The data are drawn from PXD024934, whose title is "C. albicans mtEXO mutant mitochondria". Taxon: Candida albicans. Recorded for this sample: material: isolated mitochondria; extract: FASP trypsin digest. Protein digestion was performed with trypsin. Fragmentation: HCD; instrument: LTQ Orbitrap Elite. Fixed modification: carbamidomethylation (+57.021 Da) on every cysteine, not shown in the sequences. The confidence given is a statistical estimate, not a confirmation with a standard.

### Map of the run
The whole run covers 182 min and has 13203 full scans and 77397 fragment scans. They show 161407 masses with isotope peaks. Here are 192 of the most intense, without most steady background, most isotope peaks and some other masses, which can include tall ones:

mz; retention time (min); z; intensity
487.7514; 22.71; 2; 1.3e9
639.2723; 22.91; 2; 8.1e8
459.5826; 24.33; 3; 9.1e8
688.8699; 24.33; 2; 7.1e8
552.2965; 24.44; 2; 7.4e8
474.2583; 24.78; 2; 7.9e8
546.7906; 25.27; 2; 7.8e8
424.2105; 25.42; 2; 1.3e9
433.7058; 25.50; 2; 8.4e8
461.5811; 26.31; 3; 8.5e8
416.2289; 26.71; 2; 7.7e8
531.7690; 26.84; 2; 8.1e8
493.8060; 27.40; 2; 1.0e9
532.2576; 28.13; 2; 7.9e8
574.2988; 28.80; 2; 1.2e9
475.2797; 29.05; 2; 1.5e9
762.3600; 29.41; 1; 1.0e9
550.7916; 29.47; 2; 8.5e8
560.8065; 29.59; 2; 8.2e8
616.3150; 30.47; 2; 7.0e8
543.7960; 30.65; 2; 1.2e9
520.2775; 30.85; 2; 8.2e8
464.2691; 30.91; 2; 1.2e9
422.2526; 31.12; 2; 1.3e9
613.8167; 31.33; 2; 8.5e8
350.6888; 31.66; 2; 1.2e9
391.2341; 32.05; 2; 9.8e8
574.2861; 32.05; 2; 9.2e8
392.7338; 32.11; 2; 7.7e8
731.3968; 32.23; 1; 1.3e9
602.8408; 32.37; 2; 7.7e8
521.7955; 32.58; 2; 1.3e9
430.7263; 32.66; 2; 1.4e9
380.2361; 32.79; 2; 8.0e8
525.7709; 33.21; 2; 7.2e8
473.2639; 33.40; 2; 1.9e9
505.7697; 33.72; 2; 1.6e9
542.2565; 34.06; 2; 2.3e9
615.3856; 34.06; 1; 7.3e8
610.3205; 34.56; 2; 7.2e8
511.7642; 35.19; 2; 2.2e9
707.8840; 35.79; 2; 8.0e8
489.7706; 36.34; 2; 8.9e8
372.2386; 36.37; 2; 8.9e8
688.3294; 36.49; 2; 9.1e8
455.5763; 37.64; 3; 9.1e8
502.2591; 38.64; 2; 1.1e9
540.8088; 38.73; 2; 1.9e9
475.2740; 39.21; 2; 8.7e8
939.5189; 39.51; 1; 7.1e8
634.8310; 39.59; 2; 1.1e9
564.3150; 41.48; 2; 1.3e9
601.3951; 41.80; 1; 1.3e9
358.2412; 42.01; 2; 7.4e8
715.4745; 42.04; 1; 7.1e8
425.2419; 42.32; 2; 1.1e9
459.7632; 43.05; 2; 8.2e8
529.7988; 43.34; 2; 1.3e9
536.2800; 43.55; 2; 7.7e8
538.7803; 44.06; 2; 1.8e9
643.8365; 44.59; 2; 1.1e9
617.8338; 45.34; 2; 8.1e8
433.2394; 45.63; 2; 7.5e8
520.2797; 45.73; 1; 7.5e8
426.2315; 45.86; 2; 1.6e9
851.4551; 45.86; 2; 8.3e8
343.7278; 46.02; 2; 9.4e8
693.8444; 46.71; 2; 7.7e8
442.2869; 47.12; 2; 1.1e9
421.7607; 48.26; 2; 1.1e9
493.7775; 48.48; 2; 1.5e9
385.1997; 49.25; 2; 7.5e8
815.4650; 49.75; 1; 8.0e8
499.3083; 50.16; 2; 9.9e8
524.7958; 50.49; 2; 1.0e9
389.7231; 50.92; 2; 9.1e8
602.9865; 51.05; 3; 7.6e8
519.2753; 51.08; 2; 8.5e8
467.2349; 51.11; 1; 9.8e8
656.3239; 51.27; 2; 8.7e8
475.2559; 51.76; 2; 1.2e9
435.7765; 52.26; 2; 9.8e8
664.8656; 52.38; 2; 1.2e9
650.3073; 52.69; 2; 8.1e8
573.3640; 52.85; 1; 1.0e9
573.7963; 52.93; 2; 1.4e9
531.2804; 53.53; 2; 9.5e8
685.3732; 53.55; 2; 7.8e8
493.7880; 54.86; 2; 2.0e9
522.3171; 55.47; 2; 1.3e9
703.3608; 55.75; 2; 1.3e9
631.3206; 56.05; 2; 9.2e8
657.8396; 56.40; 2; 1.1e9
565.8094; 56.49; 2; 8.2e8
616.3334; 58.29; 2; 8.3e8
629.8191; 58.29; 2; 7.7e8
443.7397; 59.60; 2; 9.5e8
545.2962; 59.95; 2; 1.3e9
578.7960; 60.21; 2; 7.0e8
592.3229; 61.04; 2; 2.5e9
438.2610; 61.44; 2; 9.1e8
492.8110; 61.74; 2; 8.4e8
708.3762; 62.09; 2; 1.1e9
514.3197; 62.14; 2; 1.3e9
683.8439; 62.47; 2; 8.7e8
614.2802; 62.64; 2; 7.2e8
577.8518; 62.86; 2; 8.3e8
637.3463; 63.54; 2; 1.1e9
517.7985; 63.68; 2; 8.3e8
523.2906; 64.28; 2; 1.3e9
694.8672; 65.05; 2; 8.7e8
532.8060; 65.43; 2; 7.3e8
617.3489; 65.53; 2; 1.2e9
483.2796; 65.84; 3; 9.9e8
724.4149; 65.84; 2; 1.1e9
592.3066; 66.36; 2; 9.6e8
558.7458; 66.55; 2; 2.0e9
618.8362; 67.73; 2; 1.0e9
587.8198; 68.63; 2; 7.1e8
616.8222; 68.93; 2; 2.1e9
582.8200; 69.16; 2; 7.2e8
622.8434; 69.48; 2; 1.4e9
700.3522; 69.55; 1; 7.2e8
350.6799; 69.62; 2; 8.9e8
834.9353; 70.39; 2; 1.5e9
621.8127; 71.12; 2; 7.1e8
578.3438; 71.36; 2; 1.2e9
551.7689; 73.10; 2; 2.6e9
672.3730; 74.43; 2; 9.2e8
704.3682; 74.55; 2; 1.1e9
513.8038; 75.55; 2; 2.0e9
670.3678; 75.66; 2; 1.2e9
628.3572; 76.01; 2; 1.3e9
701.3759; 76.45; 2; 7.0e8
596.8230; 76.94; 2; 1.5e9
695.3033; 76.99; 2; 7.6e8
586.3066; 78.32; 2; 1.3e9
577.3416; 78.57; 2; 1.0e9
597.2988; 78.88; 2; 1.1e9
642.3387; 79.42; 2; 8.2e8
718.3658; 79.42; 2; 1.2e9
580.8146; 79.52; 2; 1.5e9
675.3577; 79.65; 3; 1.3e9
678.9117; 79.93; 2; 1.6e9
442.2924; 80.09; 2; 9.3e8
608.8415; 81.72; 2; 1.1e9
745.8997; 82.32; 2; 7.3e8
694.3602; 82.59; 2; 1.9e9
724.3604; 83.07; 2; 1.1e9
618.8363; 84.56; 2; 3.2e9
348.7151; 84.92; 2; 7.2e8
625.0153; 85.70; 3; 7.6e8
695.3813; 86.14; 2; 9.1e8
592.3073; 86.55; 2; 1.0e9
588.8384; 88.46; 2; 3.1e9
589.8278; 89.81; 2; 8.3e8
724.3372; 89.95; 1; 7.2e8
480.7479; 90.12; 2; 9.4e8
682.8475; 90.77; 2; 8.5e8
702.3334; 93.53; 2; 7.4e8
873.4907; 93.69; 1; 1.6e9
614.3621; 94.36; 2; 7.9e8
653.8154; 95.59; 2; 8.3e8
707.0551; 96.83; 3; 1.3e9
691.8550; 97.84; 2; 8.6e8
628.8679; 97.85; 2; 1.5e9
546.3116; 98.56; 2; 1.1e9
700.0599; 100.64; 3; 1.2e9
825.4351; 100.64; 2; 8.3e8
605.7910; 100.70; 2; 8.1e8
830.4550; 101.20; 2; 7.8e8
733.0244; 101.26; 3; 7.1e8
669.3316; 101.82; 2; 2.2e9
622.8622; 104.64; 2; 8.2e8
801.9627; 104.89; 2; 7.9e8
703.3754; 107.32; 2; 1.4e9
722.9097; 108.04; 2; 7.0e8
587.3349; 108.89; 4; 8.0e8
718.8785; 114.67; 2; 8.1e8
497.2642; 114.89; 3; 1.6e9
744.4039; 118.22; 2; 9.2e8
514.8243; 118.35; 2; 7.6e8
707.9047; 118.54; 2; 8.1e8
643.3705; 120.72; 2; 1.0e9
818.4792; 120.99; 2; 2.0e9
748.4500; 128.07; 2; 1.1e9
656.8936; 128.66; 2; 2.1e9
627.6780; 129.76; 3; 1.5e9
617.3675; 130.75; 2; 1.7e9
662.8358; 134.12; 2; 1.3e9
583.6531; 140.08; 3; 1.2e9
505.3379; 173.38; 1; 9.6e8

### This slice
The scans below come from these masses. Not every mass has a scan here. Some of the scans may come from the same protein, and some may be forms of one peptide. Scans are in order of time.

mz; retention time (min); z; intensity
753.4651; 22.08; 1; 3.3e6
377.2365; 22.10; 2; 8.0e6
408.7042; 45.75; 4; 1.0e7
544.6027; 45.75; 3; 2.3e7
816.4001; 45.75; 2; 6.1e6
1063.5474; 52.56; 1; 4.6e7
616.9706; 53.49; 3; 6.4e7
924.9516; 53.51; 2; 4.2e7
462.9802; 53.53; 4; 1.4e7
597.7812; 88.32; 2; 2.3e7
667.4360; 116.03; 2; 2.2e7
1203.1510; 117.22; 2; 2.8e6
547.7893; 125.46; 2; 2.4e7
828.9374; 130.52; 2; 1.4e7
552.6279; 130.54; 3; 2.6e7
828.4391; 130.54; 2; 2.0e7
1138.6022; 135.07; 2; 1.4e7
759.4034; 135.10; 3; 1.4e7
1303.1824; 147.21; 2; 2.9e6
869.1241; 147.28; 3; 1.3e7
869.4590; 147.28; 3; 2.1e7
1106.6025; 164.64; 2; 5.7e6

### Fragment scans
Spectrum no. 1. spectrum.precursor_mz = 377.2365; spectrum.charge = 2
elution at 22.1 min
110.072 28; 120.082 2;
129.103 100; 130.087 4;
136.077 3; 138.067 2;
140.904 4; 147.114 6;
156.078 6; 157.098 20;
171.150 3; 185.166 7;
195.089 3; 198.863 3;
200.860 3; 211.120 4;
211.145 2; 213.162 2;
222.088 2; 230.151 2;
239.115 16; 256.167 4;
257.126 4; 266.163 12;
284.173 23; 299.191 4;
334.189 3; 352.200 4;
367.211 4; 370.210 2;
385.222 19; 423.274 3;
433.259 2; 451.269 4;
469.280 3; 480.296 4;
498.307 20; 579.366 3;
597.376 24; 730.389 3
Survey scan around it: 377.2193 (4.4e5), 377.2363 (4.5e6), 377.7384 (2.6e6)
Peak assignments: 110.072 = immonium H, 129.103 = a_2, 130.087 = y_1-NH3, 147.114 = y_1, 157.098 = b_2, 185.166 = internal-VL-CO, 211.120 = internal-TH-CO, 213.162 = internal-VL, 239.115 = internal-TH, 256.167 = b_3, 266.163 = y_2-H2O, 284.173 = y_2, 299.191 = y_5^2, 334.189 = internal-LTH-H2O, 352.200 = internal-LTH, 367.211 = y_3-H2O, 385.222 = y_3, 451.269 = internal-VLTH, 480.296 = y_4-H2O, 498.307 = y_4, 579.366 = y_5-H2O, 597.376 = y_5
Peptide matches:
1) GVVLTHK [0.99]
From: Medium-chain fatty acid-CoA ligase (FAA21, A0A1D8PJI7)

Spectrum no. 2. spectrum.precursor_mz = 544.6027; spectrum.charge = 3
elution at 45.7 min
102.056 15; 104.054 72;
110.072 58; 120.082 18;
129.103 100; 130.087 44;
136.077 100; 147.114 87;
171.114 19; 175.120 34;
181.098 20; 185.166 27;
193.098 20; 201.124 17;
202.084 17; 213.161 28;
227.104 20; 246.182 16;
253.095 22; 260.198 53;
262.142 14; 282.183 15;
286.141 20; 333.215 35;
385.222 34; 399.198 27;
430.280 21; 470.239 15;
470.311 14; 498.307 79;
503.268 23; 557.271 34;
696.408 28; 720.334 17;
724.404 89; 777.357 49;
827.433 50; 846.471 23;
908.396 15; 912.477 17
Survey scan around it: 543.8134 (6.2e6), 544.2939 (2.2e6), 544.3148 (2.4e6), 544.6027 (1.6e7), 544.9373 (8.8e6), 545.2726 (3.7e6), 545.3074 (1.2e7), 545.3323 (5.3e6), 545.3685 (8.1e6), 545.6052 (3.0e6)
Peak assignments: 102.056 = immonium E, 104.054 = immonium M, 110.072 = immonium H, 129.103 = y_1-H2O, 130.087 = y_1-NH3, 136.077 = immonium Y, 147.114 = y_1, 227.104 = internal-PE, 253.095 = internal-HD, 262.142 = y_2, 385.222 = b_3, 399.198 = y_3, 470.239 = y_4, 470.311 = a_4, 498.307 = b_4, 557.271 = y_5, 696.408 = a_6, 720.334 = y_6, 724.404 = b_6, 777.357 = y_7, 908.396 = y_8
Peptide matches:
1) IRDIPEMGYSAHDK [0.99]
From: Medium-chain fatty acid-CoA ligase (FAA21, A0A1D8PJI7)

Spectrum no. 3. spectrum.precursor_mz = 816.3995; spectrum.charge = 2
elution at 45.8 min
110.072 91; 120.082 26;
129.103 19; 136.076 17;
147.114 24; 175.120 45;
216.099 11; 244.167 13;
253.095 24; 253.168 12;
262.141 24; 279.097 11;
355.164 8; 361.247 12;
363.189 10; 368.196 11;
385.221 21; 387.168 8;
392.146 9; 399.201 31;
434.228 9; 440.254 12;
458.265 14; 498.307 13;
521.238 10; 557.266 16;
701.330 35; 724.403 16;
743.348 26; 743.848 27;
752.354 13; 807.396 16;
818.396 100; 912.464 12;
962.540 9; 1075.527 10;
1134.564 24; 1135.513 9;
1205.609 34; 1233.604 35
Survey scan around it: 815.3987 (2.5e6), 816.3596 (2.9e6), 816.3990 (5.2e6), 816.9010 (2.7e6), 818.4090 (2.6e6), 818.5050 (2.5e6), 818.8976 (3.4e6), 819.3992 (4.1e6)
Same neutral mass as scan 2, at another charge and at about the same time. Shared peaks include that scan's b_3, b_4, b_6, y_1, y_2, y_3 and y_5.
Peak assignments: 110.072 = immonium H, 129.103 = y_1-H2O, 136.076 = immonium Y, 147.114 = y_1, 253.095 = internal-HD, 253.168 = b_2-NH3, 262.141 = y_2, 368.196 = b_3-NH3, 385.221 = b_3, 399.201 = y_3, 498.307 = b_4, 557.266 = y_5, 724.403 = b_6, 743.348 = b_13^2, 743.848 = b_13^2+i, 807.396 = parent-H2O^2, 912.464 = b_8, 1075.527 = b_9, 1205.609 = a_11, 1233.604 = b_11
Peptide matches:
1) IRDIPEMGYSAHDK [0.99]
From: Medium-chain fatty acid-CoA ligase (FAA21, A0A1D8PJI7)

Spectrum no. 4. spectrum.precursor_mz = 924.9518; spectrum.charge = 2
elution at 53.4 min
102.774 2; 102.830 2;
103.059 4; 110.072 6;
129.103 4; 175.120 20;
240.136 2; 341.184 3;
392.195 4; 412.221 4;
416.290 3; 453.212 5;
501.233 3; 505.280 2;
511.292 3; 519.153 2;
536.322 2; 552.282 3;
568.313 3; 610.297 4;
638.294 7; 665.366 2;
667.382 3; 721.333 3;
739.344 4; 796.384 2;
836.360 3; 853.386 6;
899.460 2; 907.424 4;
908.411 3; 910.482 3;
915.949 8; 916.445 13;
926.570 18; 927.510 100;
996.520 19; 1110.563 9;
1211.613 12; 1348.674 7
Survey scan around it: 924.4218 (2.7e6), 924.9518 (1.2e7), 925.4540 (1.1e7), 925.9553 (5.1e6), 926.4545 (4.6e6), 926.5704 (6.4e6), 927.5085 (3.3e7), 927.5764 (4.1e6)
Peak assignments: 110.072 = immonium H, 175.120 = y_1, 240.136 = b_2-H2O, 453.212 = y_3, 501.233 = b_4, 552.282 = y_4, 610.297 = a_5, 638.294 = b_5, 665.366 = y_5, 721.333 = b_6-H2O, 739.344 = b_6, 796.384 = y_13^2, 836.360 = b_7-NH3, 853.386 = b_7, 899.460 = y_7, 915.949 = parent-H2O^2, 916.445 = parent-NH3^2, 996.520 = y_8, 1110.563 = y_9, 1211.613 = y_10, 1348.674 = y_11
Peptide matches:
1) KENEHTNPSFLVYDR [0.99]
From: Medium-chain fatty acid-CoA ligase (FAA21, A0A1D8PJI7)

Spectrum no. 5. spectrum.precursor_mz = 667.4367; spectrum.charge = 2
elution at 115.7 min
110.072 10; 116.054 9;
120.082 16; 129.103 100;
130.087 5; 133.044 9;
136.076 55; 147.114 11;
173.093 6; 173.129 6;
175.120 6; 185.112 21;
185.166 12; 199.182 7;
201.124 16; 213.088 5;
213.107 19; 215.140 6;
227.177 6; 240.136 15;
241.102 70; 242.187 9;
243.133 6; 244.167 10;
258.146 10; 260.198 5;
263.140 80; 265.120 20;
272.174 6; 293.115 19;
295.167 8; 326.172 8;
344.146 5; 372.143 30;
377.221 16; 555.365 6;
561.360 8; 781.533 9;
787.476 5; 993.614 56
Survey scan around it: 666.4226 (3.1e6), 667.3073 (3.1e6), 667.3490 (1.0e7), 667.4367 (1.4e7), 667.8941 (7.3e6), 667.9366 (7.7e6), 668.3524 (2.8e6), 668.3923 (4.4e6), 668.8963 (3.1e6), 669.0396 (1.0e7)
Peak assignments: 175.120 = y_1, 185.166 = a_2, 272.174 = y_2, 555.365 = y_5, 561.360 = y_10^2, 781.533 = y_7, 993.614 = y_9
Peptide matches:
1) VLKPDLLALVPR [0.90]
From: Medium-chain fatty acid-CoA ligase (FAA21, A0A1D8PJI7)

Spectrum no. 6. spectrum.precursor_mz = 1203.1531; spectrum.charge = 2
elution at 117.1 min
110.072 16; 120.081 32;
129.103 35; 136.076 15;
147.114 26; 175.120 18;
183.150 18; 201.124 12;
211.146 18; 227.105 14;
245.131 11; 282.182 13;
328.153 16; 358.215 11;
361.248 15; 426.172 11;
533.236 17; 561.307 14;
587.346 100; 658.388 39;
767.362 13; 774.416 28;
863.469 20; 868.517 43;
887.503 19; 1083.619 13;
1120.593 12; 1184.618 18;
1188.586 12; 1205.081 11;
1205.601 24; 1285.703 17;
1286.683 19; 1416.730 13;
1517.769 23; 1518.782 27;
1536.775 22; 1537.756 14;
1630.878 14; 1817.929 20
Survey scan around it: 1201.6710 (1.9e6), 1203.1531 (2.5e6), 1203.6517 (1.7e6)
Peak assignments: 120.081 = immonium F, 129.103 = y_1-H2O, 147.114 = y_1, 183.150 = internal-PI-CO, 211.146 = internal-PI, 227.105 = internal-PE, 282.182 = b_3-NH3, 328.153 = internal-PET, 361.248 = y_3, 561.307 = b_5, 587.346 = y_5, 658.388 = y_6, 774.416 = b_7, 868.517 = y_8, 887.503 = b_8, 1083.619 = y_11, 1120.593 = b_22-H2O^2, 1285.703 = y_13, 1416.730 = y_14, 1517.769 = y_15, 1518.782 = b_15-H2O, 1536.775 = b_15, 1630.878 = y_16, 1817.929 = b_18
Peptide matches:
1) KIGFDNVITMTTGSAPIAPETIK isolated at M+1 [0.99]
From: Medium-chain fatty acid-CoA ligase (FAA21, A0A1D8PJI7)

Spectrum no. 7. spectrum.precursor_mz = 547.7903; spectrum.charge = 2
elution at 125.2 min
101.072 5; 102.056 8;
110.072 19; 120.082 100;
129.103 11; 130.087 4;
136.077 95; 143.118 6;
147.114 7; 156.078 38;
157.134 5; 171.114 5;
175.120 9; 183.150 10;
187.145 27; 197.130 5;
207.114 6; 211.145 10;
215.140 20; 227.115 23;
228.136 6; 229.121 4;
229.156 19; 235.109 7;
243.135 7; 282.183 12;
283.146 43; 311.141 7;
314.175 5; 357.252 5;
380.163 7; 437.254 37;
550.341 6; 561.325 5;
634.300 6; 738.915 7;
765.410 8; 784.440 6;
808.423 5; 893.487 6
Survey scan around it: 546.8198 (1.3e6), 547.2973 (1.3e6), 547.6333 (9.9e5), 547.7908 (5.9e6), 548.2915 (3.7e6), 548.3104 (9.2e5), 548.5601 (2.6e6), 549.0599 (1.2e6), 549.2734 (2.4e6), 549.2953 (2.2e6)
Peak assignments: 110.072 = immonium H, 120.082 = immonium F, 136.077 = immonium Y, 156.078 = y_1, 183.150 = internal-LP-CO, 207.114 = internal-SF-CO, 211.145 = internal-LP, 227.115 = y_2, 235.109 = internal-SF, 282.183 = internal-PLA, 283.146 = a_2, 311.141 = b_2, 380.163 = b_3-H2O, 437.254 = y_4, 550.341 = y_5, 784.440 = y_7
Peptide matches:
1) FYSFLPLAH [0.99]
From: Medium-chain fatty acid-CoA ligase (FAA21, A0A1D8PJI7)

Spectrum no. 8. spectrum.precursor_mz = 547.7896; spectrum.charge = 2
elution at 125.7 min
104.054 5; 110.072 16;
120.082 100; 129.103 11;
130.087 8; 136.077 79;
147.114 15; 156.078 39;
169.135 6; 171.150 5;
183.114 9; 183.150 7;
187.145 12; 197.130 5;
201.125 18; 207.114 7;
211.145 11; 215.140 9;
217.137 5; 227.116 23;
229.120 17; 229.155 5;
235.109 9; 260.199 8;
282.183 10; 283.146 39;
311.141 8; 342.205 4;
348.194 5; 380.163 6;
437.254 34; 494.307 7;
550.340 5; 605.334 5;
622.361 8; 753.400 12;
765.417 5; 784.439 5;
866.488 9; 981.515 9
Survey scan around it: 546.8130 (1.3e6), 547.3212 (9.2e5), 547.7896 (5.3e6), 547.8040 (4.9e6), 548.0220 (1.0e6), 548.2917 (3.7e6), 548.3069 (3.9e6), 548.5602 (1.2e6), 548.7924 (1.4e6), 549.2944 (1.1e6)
The same precursor as scan 7. The peaks in common include that scan's b_2, y_1, y_2, y_4, y_5 and y_7.
Peak assignments: 110.072 = immonium H, 120.082 = immonium F, 136.077 = immonium Y, 156.078 = y_1, 183.150 = internal-LP-CO, 207.114 = internal-SF-CO, 211.145 = internal-LP, 227.116 = y_2, 235.109 = internal-SF, 282.183 = internal-PLA, 283.146 = a_2, 311.141 = b_2, 348.194 = internal-SFL, 380.163 = b_3-H2O, 437.254 = y_4, 550.340 = y_5, 784.439 = y_7
Peptide matches:
1) FYSFLPLAH [0.99]
From: Medium-chain fatty acid-CoA ligase (FAA21, A0A1D8PJI7)

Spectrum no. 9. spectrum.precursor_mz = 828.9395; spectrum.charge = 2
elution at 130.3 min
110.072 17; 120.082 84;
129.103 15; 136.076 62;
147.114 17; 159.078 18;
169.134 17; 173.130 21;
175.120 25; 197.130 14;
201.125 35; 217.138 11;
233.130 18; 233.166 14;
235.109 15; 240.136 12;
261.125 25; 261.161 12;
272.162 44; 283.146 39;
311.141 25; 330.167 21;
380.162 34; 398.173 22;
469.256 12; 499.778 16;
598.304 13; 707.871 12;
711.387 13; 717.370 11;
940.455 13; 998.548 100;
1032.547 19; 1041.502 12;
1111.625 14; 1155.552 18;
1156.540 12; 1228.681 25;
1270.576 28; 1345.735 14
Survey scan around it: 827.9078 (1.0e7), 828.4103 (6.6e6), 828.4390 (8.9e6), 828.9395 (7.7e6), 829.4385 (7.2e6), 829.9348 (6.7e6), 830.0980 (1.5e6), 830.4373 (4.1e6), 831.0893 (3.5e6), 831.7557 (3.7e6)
Peak assignments: 110.072 = immonium H, 120.082 = immonium F, 136.076 = immonium Y, 175.120 = y_1, 233.166 = internal-FL-CO, 235.109 = internal-SF, 261.161 = internal-FL, 283.146 = a_2, 311.141 = b_2, 380.162 = b_3-H2O, 398.173 = b_3, 499.778 = y_8^2, 717.370 = y_5, 998.548 = y_8, 1111.625 = y_9, 1345.735 = y_11
Peptide matches:
1) FYSFLPLAHIYER isolated at M+1 [0.99]
From: Medium-chain fatty acid-CoA ligase (FAA21, A0A1D8PJI7)

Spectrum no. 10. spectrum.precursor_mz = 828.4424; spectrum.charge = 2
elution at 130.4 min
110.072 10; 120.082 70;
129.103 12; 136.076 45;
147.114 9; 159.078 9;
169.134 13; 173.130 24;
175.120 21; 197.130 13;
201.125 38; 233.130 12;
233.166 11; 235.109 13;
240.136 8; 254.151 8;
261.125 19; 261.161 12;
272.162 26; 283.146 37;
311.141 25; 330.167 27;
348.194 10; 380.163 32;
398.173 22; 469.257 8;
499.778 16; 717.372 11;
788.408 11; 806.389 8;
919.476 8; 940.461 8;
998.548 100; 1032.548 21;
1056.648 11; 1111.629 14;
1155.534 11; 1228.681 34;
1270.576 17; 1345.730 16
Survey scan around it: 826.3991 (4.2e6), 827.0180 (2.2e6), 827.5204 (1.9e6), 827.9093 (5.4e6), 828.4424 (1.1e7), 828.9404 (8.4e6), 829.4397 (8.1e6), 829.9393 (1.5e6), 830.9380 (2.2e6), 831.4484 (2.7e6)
Compared with scan 7, this peptide measures about 561.30 Da heavier. The peaks in common include that scan's b_2. Shifted by that mass: scan 7's y_1 to 717.372 (y_5 here), y_2 to 788.408 (y_6 here), y_4 to 998.548 (y_8 here), y_5 to 1111.629 (y_9 here), y_7 to 1345.730 (y_11 here).
Peak assignments: 110.072 = immonium H, 120.082 = immonium F, 136.076 = immonium Y, 175.120 = y_1, 233.166 = internal-FL-CO, 235.109 = internal-SF, 261.161 = internal-FL, 283.146 = a_2, 311.141 = b_2, 348.194 = internal-SFL, 380.163 = b_3-H2O, 398.173 = b_3, 499.778 = y_8^2, 717.372 = y_5, 788.408 = y_6, 998.548 = y_8, 1111.629 = y_9, 1345.730 = y_11
Peptide matches:
1) FYSFLPLAHIYER [0.90]
From: Medium-chain fatty acid-CoA ligase (FAA21, A0A1D8PJI7)
Probable second peptide in the scan: TGLLDNTNDIEFFR, 2+, precursor 827.91. Ions: 159.078 = b_2, 272.162 = b_3, 469.257 = y_3, 940.461 = y_7, 1270.576 = y_10

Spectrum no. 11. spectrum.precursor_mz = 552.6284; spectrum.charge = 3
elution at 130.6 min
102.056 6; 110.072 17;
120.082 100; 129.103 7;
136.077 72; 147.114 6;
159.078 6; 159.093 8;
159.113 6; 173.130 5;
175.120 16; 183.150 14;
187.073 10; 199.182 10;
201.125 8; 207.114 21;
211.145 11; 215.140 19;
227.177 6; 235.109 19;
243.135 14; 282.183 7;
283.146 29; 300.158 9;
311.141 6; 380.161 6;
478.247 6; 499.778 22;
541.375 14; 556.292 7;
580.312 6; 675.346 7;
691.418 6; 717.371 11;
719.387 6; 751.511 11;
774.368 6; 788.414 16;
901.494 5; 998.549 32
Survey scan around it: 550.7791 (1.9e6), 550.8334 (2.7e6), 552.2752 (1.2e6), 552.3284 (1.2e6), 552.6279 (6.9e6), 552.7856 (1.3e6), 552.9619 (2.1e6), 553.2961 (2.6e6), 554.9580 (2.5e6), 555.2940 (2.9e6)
The same neutral mass as scan 10, in a different charge state and at about the same time. Shared peaks include scan 10's b_2, y_1, y_5, y_6, y_8 and y_8^2.
Peak assignments: 102.056 = immonium E, 110.072 = immonium H, 120.082 = immonium F, 136.077 = immonium Y, 175.120 = y_1, 183.150 = internal-LP-CO, 207.114 = internal-SF-CO, 211.145 = internal-LP, 235.109 = internal-SF, 282.183 = internal-PLA, 283.146 = a_2, 311.141 = b_2, 380.161 = b_3-H2O, 499.778 = y_8^2, 580.312 = y_4, 717.371 = y_5, 788.414 = y_6, 901.494 = y_7, 998.549 = y_8
Peptide matches:
1) FYSFLPLAHIYER [0.99]
From: Medium-chain fatty acid-CoA ligase (FAA21, A0A1D8PJI7)

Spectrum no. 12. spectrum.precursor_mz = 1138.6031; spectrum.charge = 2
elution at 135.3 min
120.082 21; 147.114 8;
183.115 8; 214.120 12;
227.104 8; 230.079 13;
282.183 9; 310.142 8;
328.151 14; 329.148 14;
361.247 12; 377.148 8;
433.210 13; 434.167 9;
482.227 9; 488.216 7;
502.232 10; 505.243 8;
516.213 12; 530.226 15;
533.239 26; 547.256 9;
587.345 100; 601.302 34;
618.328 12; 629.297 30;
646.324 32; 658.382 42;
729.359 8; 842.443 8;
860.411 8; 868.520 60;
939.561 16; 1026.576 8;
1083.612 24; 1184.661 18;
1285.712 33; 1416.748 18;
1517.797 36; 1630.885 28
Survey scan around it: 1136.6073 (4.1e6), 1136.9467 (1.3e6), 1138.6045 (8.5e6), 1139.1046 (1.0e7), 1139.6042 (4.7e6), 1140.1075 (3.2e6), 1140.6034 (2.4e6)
Peak assignments: 120.082 = immonium F, 147.114 = y_1, 214.120 = internal-NV, 227.104 = internal-PE, 230.079 = internal-DN, 282.183 = internal-API, 310.142 = internal-PET-H2O, 328.151 = internal-PET, 329.148 = internal-DNV, 361.247 = y_3, 377.148 = internal-FDN, 433.210 = b_4, 434.167 = internal-GFDN, 530.226 = b_5-NH3, 547.256 = b_5, 587.345 = y_5, 618.328 = a_6, 629.297 = b_6-NH3, 646.324 = b_6, 658.382 = y_6, 842.443 = b_8-H2O, 868.520 = y_8, 939.561 = y_9, 1083.612 = y_11, 1184.661 = y_12, 1285.712 = y_13, 1416.748 = y_14, 1517.797 = y_15, 1630.885 = y_16
Peptide matches:
1) IGFDNVITMTTGSAPIAPETIK [0.99]
From: Medium-chain fatty acid-CoA ligase (FAA21, A0A1D8PJI7)

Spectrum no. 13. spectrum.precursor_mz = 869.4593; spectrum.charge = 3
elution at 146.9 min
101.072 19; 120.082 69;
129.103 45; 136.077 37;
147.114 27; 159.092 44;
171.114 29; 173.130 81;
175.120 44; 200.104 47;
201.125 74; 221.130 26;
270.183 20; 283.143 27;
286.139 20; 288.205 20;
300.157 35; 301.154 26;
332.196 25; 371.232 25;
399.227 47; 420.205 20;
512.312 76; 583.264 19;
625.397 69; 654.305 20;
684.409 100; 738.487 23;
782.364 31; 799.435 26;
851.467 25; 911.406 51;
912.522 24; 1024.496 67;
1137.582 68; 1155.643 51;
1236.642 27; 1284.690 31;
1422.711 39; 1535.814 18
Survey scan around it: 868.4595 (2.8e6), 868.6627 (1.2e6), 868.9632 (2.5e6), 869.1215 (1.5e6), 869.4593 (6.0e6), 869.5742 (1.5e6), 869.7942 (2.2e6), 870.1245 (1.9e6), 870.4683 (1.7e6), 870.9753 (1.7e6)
Peak assignments: 101.072 = immonium Q, 120.082 = immonium F, 129.103 = y_1-H2O, 147.114 = y_1, 159.092 = immonium W, 200.104 = b_2, 201.125 = y_2-NH3, 283.143 = b_3-H2O, 301.154 = b_3, 332.196 = y_3, 851.467 = y_8, 1137.582 = b_20^2
Peptide matches:
1) AQTINNMEKPWLQSIFSTAINAK isolated at M+1 [0.60]
From: Medium-chain fatty acid-CoA ligase (FAA21, A0A1D8PJI7), if the peptide is right

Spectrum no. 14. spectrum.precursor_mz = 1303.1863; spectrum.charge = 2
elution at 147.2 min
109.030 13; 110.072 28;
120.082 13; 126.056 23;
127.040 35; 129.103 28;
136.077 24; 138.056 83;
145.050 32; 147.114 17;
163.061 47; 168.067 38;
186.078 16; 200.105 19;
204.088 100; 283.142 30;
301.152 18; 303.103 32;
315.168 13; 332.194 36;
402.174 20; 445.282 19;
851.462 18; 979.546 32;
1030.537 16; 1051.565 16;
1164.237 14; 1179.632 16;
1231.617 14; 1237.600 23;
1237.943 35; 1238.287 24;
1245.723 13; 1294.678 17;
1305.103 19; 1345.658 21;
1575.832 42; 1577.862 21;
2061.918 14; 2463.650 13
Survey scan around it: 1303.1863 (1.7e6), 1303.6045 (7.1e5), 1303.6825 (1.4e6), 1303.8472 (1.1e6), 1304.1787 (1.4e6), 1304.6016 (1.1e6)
Peak assignments: 120.082 = immonium F, 129.103 = y_1-H2O, 147.114 = y_1, 200.105 = b_2, 283.142 = b_3-H2O, 301.152 = b_3, 315.168 = y_3-NH3, 332.194 = y_3, 445.282 = y_4, 851.462 = y_8, 1030.537 = y_18-H2O^2, 1051.565 = y_10, 1179.632 = y_11, 1294.678 = parent-NH3^2, 1575.832 = y_14
Peptide matches:
1) AQTINNMEKPWLQSIFSTAINAK [0.90]
From: Medium-chain fatty acid-CoA ligase (FAA21, A0A1D8PJI7)

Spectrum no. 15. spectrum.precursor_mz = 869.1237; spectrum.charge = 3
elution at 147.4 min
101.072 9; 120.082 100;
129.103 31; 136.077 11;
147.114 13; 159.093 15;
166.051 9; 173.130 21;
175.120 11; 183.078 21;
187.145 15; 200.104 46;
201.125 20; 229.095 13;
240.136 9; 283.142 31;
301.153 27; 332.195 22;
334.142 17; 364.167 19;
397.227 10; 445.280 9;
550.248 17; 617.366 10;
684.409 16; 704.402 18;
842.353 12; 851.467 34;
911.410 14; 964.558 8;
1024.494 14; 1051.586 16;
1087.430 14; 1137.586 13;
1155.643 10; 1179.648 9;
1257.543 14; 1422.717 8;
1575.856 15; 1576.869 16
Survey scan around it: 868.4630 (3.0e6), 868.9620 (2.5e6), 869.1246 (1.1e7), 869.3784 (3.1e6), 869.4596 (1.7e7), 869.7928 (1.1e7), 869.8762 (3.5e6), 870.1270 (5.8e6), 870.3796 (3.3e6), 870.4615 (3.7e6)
Same neutral mass as scan 14, at another charge and at about the same time. Shared peaks include that scan's b_3, y_1, y_3, y_4, y_8, y_10, y_11 and y_14.
Peak assignments: 101.072 = immonium Q, 120.082 = immonium F, 129.103 = y_1-H2O, 147.114 = y_1, 159.093 = immonium W, 183.078 = b_2-NH3, 200.104 = b_2, 201.125 = y_2-NH3, 229.095 = internal-NN, 283.142 = b_3-H2O, 301.153 = b_3, 332.195 = y_3, 397.227 = internal-PWL, 445.280 = y_4, 617.366 = y_6, 704.402 = y_7, 851.467 = y_8, 964.558 = y_9, 1051.586 = y_10, 1137.586 = b_20^2, 1179.648 = y_11, 1575.856 = y_14, 1576.869 = y_14+i
Peptide matches:
1) AQTINNMEKPWLQSIFSTAINAK [0.99]
From: Medium-chain fatty acid-CoA ligase (FAA21, A0A1D8PJI7)
Probable second peptide in the scan: ADFFGINMYEWCGK, 2+, precursor 869.38. Ions: 334.142 = b_3, 364.167 = y_3, 550.248 = y_4, 842.353 = y_6, 1257.543 = y_10

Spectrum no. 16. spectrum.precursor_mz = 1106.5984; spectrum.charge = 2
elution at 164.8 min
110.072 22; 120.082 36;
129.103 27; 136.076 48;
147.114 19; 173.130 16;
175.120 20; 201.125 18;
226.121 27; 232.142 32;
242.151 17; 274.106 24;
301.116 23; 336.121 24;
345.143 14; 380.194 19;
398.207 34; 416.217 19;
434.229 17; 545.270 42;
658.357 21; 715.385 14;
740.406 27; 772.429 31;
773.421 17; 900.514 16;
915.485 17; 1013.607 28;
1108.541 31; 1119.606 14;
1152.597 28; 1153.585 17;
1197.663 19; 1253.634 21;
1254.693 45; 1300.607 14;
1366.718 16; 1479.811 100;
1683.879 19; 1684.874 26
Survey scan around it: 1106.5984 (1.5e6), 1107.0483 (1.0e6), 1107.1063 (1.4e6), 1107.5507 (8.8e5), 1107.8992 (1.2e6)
Peak assignments: 120.082 = immonium F, 129.103 = y_1-H2O, 147.114 = y_1, 173.130 = a_2, 201.125 = b_2, 242.151 = internal-AIG, 380.194 = internal-PQGP, 398.207 = b_5-H2O, 416.217 = b_5, 715.385 = b_8-H2O, 740.406 = y_14^2, 1013.607 = y_9, 1197.663 = y_11, 1254.693 = y_12, 1479.811 = y_14, 1683.879 = y_16, 1684.874 = y_16+i
Peptide matches:
1) SLGSAIGFPQGPSPLTLLDDVK [0.90]
From: Medium-chain fatty acid-CoA ligase (FAA21, A0A1D8PJI7)

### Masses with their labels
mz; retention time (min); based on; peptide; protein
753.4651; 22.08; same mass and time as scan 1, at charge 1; GVVLTHK; FAA21
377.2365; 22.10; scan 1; GVVLTHK; FAA21
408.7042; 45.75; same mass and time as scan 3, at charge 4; IRDIPEMGYSAHDK; FAA21
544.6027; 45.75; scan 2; IRDIPEMGYSAHDK; FAA21
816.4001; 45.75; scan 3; IRDIPEMGYSAHDK; FAA21
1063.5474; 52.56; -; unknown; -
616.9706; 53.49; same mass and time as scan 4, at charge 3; KENEHTNPSFLVYDR; FAA21
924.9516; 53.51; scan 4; KENEHTNPSFLVYDR; FAA21
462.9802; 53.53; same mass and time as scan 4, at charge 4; KENEHTNPSFLVYDR; FAA21
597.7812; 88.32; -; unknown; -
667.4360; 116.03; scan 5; VLKPDLLALVPR; FAA21
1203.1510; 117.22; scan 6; KIGFDNVITMTTGSAPIAPETIK isolated at M+1; FAA21
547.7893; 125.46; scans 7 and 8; FYSFLPLAH; FAA21
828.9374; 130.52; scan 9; FYSFLPLAHIYER isolated at M+1; FAA21
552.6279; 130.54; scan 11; FYSFLPLAHIYER; FAA21
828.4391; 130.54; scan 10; FYSFLPLAHIYER; FAA21
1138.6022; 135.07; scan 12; IGFDNVITMTTGSAPIAPETIK; FAA21
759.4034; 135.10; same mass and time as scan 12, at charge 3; IGFDNVITMTTGSAPIAPETIK; FAA21
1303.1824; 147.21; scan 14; AQTINNMEKPWLQSIFSTAINAK; FAA21
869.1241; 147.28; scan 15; AQTINNMEKPWLQSIFSTAINAK; FAA21
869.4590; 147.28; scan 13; AQTINNMEKPWLQSIFSTAINAK isolated at M+1 (uncertain); FAA21, if the peptide is right
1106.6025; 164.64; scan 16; SLGSAIGFPQGPSPLTLLDDVK; FAA21

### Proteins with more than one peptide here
- Scans 1, 2, 3, 4, 5, 6, 7, 8, 9, 10, 11, 12, 14, 15 and 16: 10 peptides of Medium-chain fatty acid-CoA ligase (FAA21, A0A1D8PJI7). These scans cover residues 286-292, 313-325, 333-366, 377-399, 406-420, 428-450 and 497-510 of its 718 residues. Scan 13 may belong here too.